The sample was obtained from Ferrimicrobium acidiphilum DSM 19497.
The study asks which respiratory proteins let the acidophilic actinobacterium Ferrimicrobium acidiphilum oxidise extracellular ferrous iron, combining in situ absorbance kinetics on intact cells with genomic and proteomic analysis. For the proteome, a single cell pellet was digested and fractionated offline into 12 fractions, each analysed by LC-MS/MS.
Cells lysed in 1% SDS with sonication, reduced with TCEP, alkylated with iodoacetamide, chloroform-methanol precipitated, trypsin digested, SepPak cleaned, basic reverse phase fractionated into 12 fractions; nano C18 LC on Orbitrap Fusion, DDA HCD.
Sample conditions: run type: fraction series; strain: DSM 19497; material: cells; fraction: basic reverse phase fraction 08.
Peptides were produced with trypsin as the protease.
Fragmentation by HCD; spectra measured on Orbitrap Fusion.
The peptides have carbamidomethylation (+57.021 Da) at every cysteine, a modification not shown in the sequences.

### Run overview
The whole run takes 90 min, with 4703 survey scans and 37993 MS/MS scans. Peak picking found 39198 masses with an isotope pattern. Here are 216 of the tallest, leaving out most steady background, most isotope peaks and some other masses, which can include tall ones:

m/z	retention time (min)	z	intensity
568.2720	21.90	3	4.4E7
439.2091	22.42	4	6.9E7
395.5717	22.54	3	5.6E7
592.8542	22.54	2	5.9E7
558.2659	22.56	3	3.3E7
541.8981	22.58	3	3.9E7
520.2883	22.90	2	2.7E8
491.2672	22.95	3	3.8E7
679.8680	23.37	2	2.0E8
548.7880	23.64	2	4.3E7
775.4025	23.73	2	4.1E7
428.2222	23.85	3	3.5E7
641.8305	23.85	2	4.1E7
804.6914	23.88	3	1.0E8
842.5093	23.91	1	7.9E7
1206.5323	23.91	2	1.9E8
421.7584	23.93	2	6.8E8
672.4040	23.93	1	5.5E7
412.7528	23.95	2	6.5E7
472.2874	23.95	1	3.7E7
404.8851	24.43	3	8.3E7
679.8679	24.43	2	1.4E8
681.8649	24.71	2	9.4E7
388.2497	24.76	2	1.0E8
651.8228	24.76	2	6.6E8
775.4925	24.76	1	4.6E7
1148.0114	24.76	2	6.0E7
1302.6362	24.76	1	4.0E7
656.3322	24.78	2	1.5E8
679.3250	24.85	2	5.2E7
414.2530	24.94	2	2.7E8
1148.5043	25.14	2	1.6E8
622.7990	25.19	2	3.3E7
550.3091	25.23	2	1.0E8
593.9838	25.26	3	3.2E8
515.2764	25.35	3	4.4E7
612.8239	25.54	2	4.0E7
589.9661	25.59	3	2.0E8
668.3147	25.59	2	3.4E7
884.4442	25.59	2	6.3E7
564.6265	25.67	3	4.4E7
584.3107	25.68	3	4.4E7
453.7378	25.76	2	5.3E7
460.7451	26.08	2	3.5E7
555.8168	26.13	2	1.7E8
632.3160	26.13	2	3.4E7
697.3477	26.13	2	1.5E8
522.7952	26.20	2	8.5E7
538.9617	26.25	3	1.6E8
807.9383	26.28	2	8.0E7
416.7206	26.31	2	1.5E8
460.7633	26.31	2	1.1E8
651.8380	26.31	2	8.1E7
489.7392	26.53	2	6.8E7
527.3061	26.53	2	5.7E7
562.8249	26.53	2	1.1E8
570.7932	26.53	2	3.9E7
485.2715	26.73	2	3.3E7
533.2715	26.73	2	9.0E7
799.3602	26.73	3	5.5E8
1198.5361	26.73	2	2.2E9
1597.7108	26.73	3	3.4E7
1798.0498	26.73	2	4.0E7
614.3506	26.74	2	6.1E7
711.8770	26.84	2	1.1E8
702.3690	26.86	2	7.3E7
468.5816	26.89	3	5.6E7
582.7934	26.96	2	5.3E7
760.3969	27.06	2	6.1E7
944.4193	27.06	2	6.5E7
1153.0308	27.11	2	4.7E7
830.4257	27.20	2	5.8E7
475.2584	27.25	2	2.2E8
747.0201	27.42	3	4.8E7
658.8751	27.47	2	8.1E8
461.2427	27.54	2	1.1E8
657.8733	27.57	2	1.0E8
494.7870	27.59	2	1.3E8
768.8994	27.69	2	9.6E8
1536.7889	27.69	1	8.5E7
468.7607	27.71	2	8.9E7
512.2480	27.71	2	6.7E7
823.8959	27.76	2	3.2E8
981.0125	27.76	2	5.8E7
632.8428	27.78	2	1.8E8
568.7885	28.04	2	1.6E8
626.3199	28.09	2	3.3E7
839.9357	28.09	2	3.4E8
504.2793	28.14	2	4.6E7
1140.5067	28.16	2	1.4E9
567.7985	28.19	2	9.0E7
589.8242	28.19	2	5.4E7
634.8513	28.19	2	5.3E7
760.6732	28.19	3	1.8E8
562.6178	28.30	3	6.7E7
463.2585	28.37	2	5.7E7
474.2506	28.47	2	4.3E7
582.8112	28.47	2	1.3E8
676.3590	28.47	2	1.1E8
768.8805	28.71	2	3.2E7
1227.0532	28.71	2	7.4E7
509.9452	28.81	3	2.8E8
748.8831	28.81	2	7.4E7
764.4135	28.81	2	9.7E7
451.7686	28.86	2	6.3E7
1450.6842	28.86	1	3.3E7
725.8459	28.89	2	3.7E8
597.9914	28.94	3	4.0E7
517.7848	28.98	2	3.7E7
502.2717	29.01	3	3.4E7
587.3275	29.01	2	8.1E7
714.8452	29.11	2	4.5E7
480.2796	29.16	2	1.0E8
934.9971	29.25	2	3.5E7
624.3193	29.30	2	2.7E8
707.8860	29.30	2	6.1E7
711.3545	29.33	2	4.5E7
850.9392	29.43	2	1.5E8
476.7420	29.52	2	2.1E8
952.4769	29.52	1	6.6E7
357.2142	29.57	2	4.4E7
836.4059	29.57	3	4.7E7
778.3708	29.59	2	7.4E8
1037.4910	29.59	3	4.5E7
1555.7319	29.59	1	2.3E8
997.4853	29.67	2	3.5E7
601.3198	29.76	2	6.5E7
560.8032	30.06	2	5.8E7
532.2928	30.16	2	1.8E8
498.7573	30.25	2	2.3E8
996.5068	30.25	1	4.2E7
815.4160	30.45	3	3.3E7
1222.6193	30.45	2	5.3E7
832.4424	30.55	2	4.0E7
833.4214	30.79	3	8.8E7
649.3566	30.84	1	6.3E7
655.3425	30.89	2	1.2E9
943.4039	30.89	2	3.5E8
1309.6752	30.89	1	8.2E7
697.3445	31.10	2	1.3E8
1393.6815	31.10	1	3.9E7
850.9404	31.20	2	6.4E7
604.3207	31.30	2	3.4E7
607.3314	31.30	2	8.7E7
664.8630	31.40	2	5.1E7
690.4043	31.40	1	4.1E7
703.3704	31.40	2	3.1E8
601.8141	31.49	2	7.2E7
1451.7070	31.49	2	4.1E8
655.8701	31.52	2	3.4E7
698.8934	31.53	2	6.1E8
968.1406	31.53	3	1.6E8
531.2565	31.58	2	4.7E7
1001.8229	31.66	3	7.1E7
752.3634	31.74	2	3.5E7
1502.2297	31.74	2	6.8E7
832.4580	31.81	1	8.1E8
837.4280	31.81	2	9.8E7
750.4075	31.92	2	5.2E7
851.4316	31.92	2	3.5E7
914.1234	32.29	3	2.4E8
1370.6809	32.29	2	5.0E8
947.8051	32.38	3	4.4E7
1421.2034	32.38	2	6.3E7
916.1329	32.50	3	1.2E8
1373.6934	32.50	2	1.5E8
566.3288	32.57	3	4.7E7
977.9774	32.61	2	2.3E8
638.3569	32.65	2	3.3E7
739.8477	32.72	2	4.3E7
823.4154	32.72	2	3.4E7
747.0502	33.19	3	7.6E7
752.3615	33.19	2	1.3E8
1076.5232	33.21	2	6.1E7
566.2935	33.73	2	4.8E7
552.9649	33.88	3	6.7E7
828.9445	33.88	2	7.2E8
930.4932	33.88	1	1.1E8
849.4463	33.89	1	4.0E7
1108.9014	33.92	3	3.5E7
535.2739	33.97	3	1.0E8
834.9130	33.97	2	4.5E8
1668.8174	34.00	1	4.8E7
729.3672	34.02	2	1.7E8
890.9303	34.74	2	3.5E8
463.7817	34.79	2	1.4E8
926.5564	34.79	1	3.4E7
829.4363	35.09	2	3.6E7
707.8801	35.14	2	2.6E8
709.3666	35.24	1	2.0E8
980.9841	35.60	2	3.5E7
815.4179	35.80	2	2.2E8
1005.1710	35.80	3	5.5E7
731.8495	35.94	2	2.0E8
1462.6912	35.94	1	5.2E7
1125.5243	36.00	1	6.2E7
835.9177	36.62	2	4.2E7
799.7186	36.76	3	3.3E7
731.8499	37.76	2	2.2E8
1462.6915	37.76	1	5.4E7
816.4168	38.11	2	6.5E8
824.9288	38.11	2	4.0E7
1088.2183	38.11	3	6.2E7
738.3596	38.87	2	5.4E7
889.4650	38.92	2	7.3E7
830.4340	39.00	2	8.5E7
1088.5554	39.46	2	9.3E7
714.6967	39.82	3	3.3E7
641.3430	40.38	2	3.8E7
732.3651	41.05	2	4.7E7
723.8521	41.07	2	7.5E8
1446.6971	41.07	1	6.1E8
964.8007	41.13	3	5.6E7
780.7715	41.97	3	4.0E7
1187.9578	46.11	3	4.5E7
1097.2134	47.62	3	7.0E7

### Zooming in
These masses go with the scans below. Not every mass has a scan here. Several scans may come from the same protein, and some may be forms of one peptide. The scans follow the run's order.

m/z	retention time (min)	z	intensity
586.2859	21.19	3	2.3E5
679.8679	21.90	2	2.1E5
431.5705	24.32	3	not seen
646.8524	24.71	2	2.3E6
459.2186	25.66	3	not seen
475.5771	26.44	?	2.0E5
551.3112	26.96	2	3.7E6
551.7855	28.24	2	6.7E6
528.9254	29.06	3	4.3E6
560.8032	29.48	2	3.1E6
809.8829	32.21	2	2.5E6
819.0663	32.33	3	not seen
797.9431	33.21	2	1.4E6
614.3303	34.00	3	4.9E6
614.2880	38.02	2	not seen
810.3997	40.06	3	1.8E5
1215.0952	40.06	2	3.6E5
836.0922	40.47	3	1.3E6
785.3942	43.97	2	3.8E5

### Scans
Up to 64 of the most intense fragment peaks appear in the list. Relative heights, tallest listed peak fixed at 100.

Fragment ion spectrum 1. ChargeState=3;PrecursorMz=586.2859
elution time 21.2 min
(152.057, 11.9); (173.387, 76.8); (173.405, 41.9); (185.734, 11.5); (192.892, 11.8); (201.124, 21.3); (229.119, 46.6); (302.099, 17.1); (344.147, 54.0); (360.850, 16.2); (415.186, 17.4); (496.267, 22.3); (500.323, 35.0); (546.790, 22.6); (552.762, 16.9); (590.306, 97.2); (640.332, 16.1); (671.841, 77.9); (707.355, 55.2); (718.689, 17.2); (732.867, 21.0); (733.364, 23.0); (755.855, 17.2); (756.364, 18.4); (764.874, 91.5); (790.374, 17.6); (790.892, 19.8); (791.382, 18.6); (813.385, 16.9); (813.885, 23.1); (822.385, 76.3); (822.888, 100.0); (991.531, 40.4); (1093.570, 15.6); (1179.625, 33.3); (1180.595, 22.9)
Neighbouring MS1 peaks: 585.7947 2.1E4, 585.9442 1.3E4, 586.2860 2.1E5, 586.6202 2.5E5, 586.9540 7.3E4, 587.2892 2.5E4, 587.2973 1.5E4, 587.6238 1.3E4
Matched peaks: 500.323 y(4), 991.531 y(9), 496.267 y(9)²⁺, 546.790 y(10)²⁺ +T, 1179.625 y(11) +S, 590.306 y(11)²⁺, 671.841 y(12)²⁺ +Y, 707.355 y(13)²⁺ +A, 764.874 y(14)²⁺ +D, 822.385 y(15)²⁺ +D, 229.119 b(2) +LD, 344.147 b(3) +D, 415.186 b(4) +A, 755.855 y(14)-H2O²⁺, 756.364 y(14)-NH3²⁺, 813.385 y(15)-H2O²⁺, 813.885 y(15)-NH3²⁺, 201.124 a(2), 302.099 int DDA, 822.888 y(15)²⁺ isotope
Peptide: LDDAYSTGSSM[+15.9949]LPQKK
Confidence: high

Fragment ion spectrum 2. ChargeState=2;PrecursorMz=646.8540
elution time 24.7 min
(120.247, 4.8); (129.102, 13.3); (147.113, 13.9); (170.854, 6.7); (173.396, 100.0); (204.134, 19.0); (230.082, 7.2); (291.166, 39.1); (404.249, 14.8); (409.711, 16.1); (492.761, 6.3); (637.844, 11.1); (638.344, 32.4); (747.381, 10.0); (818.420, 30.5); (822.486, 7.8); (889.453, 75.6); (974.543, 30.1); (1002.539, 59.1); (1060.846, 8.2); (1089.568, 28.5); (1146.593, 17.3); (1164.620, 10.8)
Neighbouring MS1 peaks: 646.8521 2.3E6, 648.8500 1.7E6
Matched peaks: 147.113 y(1) +K, 204.134 y(2) +G, 291.166 y(3) +S, 404.249 y(4) +I, 747.381 b(6), 818.420 b(7) +A, 409.711 b(7)²⁺, 889.453 b(8) +A, 1002.539 b(9) +I, 1089.568 b(10) +S, 1146.593 b(11) +G, 129.102 y(1)-H2O, 974.543 a(9), 637.844 prec-H2O²⁺, 638.344 prec-NH3²⁺
Peptide: NRAEYLAAISGK
Confidence: high

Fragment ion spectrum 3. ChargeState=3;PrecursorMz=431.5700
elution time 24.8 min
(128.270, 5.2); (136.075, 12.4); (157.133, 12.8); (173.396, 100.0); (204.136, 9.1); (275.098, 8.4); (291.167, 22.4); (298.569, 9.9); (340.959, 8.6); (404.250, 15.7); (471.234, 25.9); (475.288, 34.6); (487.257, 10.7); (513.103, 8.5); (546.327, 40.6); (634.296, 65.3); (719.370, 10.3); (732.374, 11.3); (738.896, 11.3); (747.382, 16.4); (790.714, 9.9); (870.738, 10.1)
The same neutral mass as scan 2, at another charge and at about the same time. Shared peaks include that scan's b(6), y(2), y(3) and y(4).
Matched peaks: 204.136 y(2) +GK, 291.167 y(3) +S, 404.250 y(4) +I, 475.288 y(5) +A, 546.327 y(6) +A, 471.234 b(4), 634.296 b(5) +Y, 747.382 b(6) +L, 136.075 imm. Y
Peptide: NRAEYLAAISGK
Confidence: high

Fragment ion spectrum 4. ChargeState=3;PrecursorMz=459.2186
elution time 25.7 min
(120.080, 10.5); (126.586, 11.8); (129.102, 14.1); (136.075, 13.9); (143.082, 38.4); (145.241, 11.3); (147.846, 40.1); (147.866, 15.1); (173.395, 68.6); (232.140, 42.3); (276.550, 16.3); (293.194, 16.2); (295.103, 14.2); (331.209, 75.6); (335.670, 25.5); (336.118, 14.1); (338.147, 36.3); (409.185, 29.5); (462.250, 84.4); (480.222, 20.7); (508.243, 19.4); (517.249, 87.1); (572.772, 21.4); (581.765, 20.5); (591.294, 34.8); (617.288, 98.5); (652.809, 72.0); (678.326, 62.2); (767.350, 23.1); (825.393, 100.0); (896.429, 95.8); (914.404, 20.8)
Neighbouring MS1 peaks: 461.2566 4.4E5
Matched peaks: 232.140 y(2) +GR, 331.209 y(3) +V, 462.250 y(4) +M, 591.294 y(5) +E, 678.326 y(6) +S, 825.393 y(7) +F, 896.429 y(8) +A, 517.249 y(9)²⁺ +H, 581.765 y(10)²⁺ +E, 617.288 y(11)²⁺ +A, 652.809 y(12)²⁺ +A, 143.082 b(2) +AA, 480.222 b(5) +AEH, 914.404 b(9), 508.243 y(9)-H2O²⁺, 767.350 b(8)-H2O, 338.147 int AEH, 409.185 int AAEH, 120.080 imm. F
Peptide: AAAEHAFSEMVGR
Confidence: high

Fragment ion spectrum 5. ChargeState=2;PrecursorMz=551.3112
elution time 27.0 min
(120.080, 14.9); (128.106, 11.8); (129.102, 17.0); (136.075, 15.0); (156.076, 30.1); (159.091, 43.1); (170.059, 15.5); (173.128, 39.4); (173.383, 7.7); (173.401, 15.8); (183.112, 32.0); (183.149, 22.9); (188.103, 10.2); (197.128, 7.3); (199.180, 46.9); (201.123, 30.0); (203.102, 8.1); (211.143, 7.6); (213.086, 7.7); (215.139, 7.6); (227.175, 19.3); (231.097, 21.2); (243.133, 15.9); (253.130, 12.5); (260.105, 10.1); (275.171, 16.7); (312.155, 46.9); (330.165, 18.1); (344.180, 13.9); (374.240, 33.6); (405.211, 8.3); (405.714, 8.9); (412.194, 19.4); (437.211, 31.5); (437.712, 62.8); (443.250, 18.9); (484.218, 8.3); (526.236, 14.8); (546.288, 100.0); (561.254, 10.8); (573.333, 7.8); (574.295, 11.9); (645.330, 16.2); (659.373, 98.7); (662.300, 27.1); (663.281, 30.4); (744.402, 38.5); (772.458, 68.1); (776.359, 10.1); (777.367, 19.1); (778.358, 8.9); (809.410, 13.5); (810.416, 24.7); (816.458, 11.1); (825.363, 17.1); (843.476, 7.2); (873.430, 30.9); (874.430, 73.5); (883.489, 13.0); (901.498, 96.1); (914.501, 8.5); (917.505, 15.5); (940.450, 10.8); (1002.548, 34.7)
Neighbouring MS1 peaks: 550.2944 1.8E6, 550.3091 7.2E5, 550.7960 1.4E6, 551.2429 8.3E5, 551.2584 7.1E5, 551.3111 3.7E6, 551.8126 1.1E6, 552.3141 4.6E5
Matched peaks: 275.171 y(3) +GAK, 374.240 y(4) +V, 546.288 y(6) +GD, 659.373 y(7) +I, 772.458 y(8) +L, 901.498 y(9) +E, 1002.548 y(10) +T, 201.123 b(2) +VT, 330.165 b(3) +E, 443.250 b(4) +L, 129.102 y(1)-H2O, 883.489 y(9)-H2O, 183.112 b(2)-H2O, 312.155 b(3)-H2O, 173.128 a(2), 199.180 int LI-CO, 203.102 int TE-CO, 213.086 int TE-H2O, 215.139 int EL-CO, 227.175 int LI, 231.097 int TE, 243.133 int EL, 344.180 int TEL
Peptide: VTELIGDVGAK
Confidence: high

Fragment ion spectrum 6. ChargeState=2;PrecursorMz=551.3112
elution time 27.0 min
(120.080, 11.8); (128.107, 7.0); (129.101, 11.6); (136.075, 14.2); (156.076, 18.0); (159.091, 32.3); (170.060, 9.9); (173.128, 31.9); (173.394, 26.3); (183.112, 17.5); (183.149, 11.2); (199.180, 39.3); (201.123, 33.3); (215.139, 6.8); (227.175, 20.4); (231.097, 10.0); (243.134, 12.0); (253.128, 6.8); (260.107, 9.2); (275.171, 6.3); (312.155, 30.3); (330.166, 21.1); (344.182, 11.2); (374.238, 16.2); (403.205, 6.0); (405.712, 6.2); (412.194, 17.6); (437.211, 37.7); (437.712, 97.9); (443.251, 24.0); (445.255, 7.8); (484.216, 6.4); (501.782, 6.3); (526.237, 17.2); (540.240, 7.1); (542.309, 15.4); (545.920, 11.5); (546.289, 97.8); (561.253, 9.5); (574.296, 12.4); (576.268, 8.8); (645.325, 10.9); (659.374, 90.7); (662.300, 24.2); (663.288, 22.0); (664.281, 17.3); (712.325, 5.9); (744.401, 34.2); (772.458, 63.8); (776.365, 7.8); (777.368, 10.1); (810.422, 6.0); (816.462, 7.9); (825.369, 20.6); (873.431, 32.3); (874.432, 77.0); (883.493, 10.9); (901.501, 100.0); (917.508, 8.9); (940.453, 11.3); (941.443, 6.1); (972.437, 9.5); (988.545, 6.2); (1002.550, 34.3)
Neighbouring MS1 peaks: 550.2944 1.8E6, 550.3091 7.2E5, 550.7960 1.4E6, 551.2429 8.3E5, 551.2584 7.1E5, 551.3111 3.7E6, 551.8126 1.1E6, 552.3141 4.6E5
Same precursor as scan 5 and at about the same time. Recurring here: that scan's b(4), y(3), y(4), y(6), y(7), y(8), y(9) and y(10).
Matched peaks: 275.171 y(3) +GAK, 374.238 y(4) +V, 546.289 y(6) +GD, 659.374 y(7) +I, 772.458 y(8) +L, 901.501 y(9) +E, 1002.550 y(10) +T, 501.782 y(10)²⁺, 201.123 b(2) +VT, 330.166 b(3) +E, 443.251 b(4) +L, 129.101 y(1)-H2O, 883.493 y(9)-H2O, 183.112 b(2)-H2O, 312.155 b(3)-H2O, 173.128 a(2), 542.309 prec-H2O²⁺, 199.180 int LI-CO, 215.139 int EL-CO, 227.175 int LI, 231.097 int TE, 243.134 int EL, 344.182 int TEL
Peptide: VTELIGDVGAK
Confidence: high

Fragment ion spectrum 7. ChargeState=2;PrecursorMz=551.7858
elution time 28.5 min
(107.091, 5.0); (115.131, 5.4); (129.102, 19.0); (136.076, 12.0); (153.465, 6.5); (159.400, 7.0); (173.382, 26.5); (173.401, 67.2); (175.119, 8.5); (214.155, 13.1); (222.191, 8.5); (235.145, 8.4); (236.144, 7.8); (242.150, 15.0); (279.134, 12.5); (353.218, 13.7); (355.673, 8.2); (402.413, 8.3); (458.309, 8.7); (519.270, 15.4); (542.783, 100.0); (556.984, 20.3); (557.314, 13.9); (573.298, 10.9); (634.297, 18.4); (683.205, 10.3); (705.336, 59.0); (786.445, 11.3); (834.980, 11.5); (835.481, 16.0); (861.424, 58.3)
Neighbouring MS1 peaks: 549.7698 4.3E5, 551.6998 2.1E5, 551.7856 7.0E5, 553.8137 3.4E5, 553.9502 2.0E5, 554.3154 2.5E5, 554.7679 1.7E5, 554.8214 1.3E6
Matched peaks: 175.119 y(1) +R, 519.270 y(4) +SWA, 634.297 y(5) +D, 705.336 y(6) +A, 861.424 y(8) +GV, 242.150 b(2) +QL, 214.155 a(2), 542.783 prec-H2O²⁺
Peptide: QLGVADSWAR
Confidence: high

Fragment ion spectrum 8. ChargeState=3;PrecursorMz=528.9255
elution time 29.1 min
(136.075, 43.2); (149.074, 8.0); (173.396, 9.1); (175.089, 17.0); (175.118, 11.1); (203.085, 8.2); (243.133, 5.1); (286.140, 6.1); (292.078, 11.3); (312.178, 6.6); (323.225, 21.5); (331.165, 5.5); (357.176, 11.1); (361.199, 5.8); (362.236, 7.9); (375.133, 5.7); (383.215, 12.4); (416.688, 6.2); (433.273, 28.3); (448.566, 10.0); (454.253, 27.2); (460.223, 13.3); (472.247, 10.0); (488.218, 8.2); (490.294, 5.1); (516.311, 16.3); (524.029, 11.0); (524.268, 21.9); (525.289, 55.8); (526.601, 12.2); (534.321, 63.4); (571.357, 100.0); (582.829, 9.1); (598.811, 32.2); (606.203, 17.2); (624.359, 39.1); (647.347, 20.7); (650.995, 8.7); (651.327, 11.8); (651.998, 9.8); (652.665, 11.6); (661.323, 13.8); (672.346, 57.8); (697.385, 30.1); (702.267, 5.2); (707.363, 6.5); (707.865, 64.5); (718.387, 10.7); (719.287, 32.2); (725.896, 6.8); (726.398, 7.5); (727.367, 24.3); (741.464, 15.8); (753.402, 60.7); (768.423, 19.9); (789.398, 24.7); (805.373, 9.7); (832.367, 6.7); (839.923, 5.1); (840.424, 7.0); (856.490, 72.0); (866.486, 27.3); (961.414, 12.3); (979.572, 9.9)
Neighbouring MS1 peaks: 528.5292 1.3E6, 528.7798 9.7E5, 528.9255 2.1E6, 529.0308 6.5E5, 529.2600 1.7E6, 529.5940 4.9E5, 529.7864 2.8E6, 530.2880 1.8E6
Matched peaks: 175.118 y(1) +R, 312.178 y(2) +H, 383.215 y(3) +A, 454.253 y(4) +A, 525.289 y(5) +A, 624.359 y(6) +V, 753.402 y(7) +E, 866.486 y(8) +L, 979.572 y(9) +I, 490.294 y(9)²⁺, 582.829 y(11)²⁺ +GQ, 647.347 y(12)²⁺ +E, 727.367 y(13)²⁺ +C, 292.078 b(2) +MC, 606.203 b(5) +EGQ, 719.287 b(6) +I, 832.367 b(7) +L, 961.414 b(8) +E, 702.267 b(6)-NH3
Peptide: MCEGQILEVAAAHR
Confidence: high
Apparently also in the isolation window: AMDGLPVTVR, charge 2, m/z 529.79; its peaks: 203.085 b(2), 375.133 b(4), 488.218 b(5), 571.357 y(5), 741.464 y(7), 856.490 y(8)

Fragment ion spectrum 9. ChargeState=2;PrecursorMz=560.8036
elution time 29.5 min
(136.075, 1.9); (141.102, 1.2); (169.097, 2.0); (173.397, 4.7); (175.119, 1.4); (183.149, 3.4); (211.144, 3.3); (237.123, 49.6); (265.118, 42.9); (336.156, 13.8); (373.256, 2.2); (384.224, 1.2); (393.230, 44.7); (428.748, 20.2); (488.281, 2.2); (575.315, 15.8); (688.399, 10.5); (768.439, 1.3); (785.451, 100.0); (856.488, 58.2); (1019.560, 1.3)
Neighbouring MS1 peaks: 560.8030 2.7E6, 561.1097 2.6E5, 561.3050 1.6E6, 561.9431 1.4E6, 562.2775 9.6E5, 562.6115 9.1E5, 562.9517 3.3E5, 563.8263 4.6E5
Matched peaks: 175.119 y(1) +R, 373.256 y(3) +VV, 488.281 y(4) +D, 575.315 y(5) +S, 688.399 y(6) +L, 785.451 y(7) +P, 393.230 y(7)²⁺, 856.488 y(8) +A, 428.748 y(8)²⁺, 1019.560 y(9) +Y, 265.118 b(2) +TY, 336.156 b(3) +A, 384.224 y(7)-H2O²⁺, 237.123 a(2), 141.102 int AP-CO, 169.097 int AP, 183.149 int PL-CO, 211.144 int PL, 136.075 imm. Y
Peptide: TYAPLSDVVR
Confidence: high

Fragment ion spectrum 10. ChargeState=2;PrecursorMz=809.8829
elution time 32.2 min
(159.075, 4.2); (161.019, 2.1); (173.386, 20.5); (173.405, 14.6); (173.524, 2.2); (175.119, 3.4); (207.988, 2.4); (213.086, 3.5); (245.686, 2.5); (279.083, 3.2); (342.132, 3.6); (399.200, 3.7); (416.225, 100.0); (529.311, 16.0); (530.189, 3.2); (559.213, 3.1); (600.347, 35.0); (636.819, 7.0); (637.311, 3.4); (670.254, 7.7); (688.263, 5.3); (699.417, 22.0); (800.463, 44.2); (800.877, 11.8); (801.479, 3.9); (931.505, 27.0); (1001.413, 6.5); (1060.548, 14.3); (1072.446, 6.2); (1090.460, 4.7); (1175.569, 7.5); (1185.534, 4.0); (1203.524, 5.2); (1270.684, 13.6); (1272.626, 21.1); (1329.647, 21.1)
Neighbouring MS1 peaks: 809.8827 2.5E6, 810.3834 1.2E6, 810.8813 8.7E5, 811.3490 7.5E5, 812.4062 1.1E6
Matched peaks: 175.119 y(1) +R, 416.225 y(4) +PGS, 529.311 y(5) +I, 600.347 y(6) +A, 699.417 y(7) +V, 800.463 y(8) +T, 931.505 y(9) +M, 1060.548 y(10) +E, 1175.569 y(11) +D, 1272.626 y(12) +P, 636.819 y(12)²⁺, 1329.647 y(13) +G, 159.075 b(2) +TG, 559.213 b(6), 688.263 b(7) +E, 1090.460 b(11), 1203.524 b(12) +I, 399.200 y(4)-NH3, 670.254 b(7)-H2O, 1001.413 b(10)-H2O, 1072.446 b(11)-H2O, 1185.534 b(12)-H2O, 800.877 prec-H2O²⁺, 213.086 int PD, 342.132 int PDE
Peptide: TGMGPDEMTVAIPGSR
Confidence: high

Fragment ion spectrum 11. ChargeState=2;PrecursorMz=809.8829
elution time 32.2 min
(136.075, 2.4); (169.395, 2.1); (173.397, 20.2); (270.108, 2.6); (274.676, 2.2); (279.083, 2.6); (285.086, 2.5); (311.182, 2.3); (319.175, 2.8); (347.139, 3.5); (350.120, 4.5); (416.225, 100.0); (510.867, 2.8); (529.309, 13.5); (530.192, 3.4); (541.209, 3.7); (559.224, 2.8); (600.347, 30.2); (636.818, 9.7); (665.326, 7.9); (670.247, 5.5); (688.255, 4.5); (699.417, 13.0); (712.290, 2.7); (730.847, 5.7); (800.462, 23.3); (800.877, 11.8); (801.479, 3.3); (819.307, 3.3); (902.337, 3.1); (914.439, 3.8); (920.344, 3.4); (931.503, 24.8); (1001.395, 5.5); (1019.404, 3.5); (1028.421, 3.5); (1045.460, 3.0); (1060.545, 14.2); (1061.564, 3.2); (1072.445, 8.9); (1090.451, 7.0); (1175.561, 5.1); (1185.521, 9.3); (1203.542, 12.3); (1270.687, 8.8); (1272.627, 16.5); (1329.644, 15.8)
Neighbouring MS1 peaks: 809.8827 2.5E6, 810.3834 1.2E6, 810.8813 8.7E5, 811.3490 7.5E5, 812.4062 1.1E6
Same precursor as scan 10 and at about the same time. Recurring here: that scan's y(7), y(8), y(9), y(10), y(11), y(12), y(12)²⁺ and y(13).
Matched peaks: 319.175 y(3) +GSR, 416.225 y(4) +P, 529.309 y(5) +I, 600.347 y(6) +A, 699.417 y(7) +V, 800.462 y(8) +T, 931.503 y(9) +M, 1060.545 y(10) +E, 1175.561 y(11) +D, 1272.627 y(12) +P, 636.818 y(12)²⁺, 1329.644 y(13) +G, 665.326 y(13)²⁺, 730.847 y(14)²⁺ +M, 347.139 b(4), 559.224 b(6) +PD, 688.255 b(7) +E, 819.307 b(8) +M, 920.344 b(9) +T, 1019.404 b(10) +V, 1090.451 b(11) +A, 1203.542 b(12) +I, 541.209 b(6)-H2O, 670.247 b(7)-H2O, 902.337 b(9)-H2O, 1001.395 b(10)-H2O, 1072.445 b(11)-H2O, 1185.521 b(12)-H2O, 800.877 prec-H2O²⁺, 270.108 int GPD
Peptide: TGMGPDEMTVAIPGSR
Confidence: high

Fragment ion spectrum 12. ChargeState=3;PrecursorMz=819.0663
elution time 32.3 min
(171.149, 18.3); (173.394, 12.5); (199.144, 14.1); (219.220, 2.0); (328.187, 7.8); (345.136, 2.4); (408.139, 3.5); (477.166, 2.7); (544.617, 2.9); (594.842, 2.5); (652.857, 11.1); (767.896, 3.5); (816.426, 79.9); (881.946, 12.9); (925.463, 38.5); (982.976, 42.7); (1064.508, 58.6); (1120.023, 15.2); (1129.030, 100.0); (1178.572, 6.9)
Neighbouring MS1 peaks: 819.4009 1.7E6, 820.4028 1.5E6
Matched peaks: 652.857 y(11)²⁺, 767.896 y(13)²⁺ +TE, 816.426 y(14)²⁺ +P, 881.946 y(15)²⁺ +M, 925.463 y(16)²⁺ +S, 982.976 y(17)²⁺ +D, 1064.508 y(18)²⁺ +Y, 1129.030 y(19)²⁺ +E, 1178.572 y(20)²⁺ +V, 199.144 b(2) +VV, 328.187 b(3) +E, 1120.023 y(19)-H2O²⁺, 171.149 a(2), 408.139 int EYD
Peptide: VVEYDSMPTEPDRVDVIYATR
Confidence: fairly high

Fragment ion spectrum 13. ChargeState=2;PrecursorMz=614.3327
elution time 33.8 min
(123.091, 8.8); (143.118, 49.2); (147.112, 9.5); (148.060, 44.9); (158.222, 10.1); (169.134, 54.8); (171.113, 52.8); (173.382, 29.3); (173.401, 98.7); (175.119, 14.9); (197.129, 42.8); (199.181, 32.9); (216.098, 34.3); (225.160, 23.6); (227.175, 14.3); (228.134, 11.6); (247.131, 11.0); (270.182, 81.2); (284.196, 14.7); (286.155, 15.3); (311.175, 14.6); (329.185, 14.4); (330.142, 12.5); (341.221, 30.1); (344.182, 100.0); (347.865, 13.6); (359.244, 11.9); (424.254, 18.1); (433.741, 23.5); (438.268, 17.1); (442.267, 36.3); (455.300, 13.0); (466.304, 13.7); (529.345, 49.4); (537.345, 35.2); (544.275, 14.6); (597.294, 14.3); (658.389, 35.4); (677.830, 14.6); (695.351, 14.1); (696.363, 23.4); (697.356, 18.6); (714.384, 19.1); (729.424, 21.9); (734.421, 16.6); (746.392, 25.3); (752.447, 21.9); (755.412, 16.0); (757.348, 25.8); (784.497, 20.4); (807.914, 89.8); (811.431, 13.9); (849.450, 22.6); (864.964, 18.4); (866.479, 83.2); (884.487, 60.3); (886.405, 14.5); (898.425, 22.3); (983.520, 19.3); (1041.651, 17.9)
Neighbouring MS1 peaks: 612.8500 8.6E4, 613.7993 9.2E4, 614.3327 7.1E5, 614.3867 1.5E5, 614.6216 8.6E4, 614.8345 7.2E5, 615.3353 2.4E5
Matched peaks: 148.060 y(1) +E, 247.131 y(2) +V, 344.182 y(3) +P, 171.113 b(2) +GL, 270.182 b(3) +V, 341.221 b(4) +A, 442.267 b(5) +T, 884.487 b(9), 424.254 b(5)-H2O, 537.345 b(6)-H2O, 866.479 b(9)-H2O, 143.118 a(2), 284.196 int LVA, 329.185 int TLN, 330.142 int NTN
Peptide: GLVATLNTNPVE
Confidence: high
Apparently also in the isolation window: LLADRGELDEAEGILAR, charge 3, m/z 614.33; its peaks: 175.119 y(1), 227.175 b(2), 359.244 y(3), 529.345 y(5), 658.389 y(6), 729.424 y(7), 983.520 b(9)

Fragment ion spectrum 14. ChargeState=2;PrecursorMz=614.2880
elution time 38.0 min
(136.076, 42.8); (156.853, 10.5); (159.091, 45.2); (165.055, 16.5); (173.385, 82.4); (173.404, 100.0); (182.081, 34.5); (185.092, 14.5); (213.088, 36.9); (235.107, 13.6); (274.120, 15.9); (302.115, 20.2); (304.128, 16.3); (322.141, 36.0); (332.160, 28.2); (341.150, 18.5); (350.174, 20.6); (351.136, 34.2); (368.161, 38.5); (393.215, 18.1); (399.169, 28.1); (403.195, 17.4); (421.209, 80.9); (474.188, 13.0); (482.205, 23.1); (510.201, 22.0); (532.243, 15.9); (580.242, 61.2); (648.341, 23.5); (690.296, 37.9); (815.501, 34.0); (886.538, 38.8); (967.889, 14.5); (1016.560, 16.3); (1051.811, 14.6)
Matched peaks: 182.081 y(1) +Y, 368.161 y(2) +W, 580.242 y(4) +PD, 350.174 b(3) +VSY, 421.209 b(4) +A, 648.341 b(6) +VQ, 690.296 y(5)-H2O, 332.160 b(3)-H2O, 403.195 b(4)-H2O, 393.215 a(4), 304.128 int SYA-H2O, 322.141 int SYA, 399.169 int PDW, 136.076 imm. Y, 159.091 imm. W
Peptide: VSYAVQPDWY
Confidence: high

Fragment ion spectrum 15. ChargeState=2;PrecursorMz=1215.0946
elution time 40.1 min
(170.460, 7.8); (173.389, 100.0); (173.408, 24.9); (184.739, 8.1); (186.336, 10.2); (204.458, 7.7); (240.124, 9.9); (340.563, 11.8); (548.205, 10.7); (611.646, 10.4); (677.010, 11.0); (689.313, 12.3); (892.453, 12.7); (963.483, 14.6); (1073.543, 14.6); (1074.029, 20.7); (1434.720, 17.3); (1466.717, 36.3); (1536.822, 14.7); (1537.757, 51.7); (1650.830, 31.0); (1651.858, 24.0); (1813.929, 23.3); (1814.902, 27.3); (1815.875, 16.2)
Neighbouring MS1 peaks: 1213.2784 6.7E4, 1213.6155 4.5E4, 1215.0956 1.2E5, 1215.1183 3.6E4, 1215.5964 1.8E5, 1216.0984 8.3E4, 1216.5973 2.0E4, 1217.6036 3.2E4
Matched peaks: 1466.717 y(13), 1537.757 y(14) +A, 1650.830 y(15) +L, 1813.929 y(16) +Y, 892.453 b(8), 963.483 b(9) +A
Peptide: SQATEVYLATDTYEADALLQAR
Confidence: low

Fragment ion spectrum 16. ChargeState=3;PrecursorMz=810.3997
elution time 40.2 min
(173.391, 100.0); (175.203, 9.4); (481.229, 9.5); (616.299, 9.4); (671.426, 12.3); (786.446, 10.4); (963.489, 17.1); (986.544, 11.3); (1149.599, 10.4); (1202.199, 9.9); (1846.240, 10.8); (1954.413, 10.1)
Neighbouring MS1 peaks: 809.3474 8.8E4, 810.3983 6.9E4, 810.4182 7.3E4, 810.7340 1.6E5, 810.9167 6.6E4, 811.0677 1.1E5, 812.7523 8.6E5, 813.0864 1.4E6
Matched peaks: 671.426 y(6), 786.446 y(7) +D, 986.544 y(9) +EA, 1149.599 y(10) +Y, 616.299 b(6), 963.489 b(9) +YLA
Peptide: SQATEVYLATDTYEADALLQAR
Confidence: fairly high

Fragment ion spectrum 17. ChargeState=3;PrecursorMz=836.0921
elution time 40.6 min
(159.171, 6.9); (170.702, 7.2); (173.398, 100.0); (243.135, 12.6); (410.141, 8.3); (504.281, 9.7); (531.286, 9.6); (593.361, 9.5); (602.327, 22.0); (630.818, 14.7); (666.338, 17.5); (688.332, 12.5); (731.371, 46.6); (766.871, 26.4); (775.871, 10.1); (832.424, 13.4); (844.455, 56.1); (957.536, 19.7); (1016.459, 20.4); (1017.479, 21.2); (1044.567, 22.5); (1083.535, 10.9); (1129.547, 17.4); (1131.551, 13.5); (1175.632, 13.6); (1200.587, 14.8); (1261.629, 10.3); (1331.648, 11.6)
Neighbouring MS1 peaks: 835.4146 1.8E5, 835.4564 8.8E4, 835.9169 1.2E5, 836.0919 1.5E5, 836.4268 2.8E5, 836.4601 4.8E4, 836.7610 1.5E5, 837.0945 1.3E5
Matched peaks: 531.286 y(5), 602.327 y(6) +A, 731.371 y(7) +E, 844.455 y(8) +I, 957.536 y(9) +L, 1044.567 y(10) +S, 1175.632 y(11) +M, 243.135 b(2) +EL, 832.424 b(8), 630.818 b(12)²⁺, 1331.648 b(13) +A, 666.338 b(13)²⁺, 766.871 b(15)-NH3²⁺
Peptide: ELVGAHPQLGEEAMSLIEADAAVR
Confidence: fairly high

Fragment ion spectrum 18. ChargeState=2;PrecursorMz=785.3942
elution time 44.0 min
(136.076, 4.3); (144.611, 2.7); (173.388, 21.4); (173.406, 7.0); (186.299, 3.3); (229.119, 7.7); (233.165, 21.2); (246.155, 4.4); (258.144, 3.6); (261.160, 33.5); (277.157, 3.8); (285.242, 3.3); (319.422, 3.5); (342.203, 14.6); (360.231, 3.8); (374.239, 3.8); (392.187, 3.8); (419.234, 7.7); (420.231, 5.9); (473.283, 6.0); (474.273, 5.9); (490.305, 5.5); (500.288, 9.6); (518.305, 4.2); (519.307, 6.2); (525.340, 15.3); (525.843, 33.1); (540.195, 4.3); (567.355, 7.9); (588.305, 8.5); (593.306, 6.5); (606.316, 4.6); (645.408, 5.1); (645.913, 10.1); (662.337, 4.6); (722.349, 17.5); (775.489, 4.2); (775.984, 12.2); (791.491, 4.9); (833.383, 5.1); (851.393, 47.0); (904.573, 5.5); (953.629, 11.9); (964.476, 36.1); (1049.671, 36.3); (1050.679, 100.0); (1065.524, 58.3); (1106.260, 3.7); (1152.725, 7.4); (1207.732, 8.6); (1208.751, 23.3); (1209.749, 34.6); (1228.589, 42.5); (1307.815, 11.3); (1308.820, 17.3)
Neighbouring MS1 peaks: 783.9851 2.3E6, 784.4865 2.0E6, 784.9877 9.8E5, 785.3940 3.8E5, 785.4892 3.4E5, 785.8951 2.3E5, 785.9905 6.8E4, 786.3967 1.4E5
Matched peaks: 246.155 y(2) +AR, 593.306 y(5) +EFA, 722.349 y(6) +E, 851.393 y(7) +E, 964.476 y(8) +I, 1065.524 y(9) +T, 1228.589 y(10) +Y, 229.119 b(2) +LD, 342.203 b(3) +I, 606.316 b(5) +YT, 833.383 y(7)-H2O, 662.337 y(11)-H2O²⁺, 588.305 b(5)-H2O, 136.076 imm. Y
Peptide: LDIYTIEEEFAAR
Confidence: high

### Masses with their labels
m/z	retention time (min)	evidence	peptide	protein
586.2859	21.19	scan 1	LDDAYSTGSSM[+15.9949]LPQKK	argH
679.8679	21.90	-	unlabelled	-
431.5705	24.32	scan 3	NRAEYLAAISGK	hepT
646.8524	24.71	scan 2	NRAEYLAAISGK	hepT
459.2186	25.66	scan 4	AAAEHAFSEMVGR	Putative FAD-linked oxidoreductase (A0A0D8FY07)
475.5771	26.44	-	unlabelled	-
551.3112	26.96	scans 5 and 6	VTELIGDVGAK	argH
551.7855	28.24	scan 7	QLGVADSWAR	Uncharacterized protein (A0A0D8FRH0)
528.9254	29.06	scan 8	MCEGQILEVAAAHR	hepT
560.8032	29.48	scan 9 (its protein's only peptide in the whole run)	TYAPLSDVVR	pbpE (rests on one peptide)
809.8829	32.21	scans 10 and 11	TGMGPDEMTVAIPGSR	Uncharacterized protein (A0A0D8FTN6)
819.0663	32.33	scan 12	VVEYDSMPTEPDRVDVIYATR	pyrB
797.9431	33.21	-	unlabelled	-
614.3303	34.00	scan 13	GLVATLNTNPVE	argH
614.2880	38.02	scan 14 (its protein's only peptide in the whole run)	VSYAVQPDWY	qcrB (rests on one peptide)
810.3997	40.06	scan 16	SQATEVYLATDTYEADALLQAR	Putative FAD-linked oxidoreductase (A0A0D8FY07)
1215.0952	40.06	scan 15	SQATEVYLATDTYEADALLQAR (uncertain)	Putative FAD-linked oxidoreductase (A0A0D8FY07), if the peptide is right
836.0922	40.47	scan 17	ELVGAHPQLGEEAMSLIEADAAVR	argH
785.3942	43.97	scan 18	LDIYTIEEEFAAR	pyrB

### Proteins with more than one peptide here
- Scans 1, 5, 6, 13 and 17: 4 peptides of Argininosuccinate lyase (argH, A0A0D8FQB4). These scans cover residues 91-101, 268-283, 403-426 and 455-466 of its 466 residues.
- Scans 2, 3 and 8: 2 peptides of Heptaprenyl diphosphate synthase component 2 (hepT, A0A0D8FXI8). These scans cover residues 140-153 and 157-168 of its 332 residues.
- Scans 4 and 16: 2 peptides of Putative FAD-linked oxidoreductase (FEAC_02110, A0A0D8FY07). These scans cover residues 318-339 and 407-419 of its 474 residues. Scan 15 may belong here too.
- Scans 12 and 18: 2 peptides of Aspartate carbamoyltransferase (pyrB, A0A0D8FSD5). These scans cover residues 141-153 and 214-234 of its 334 residues.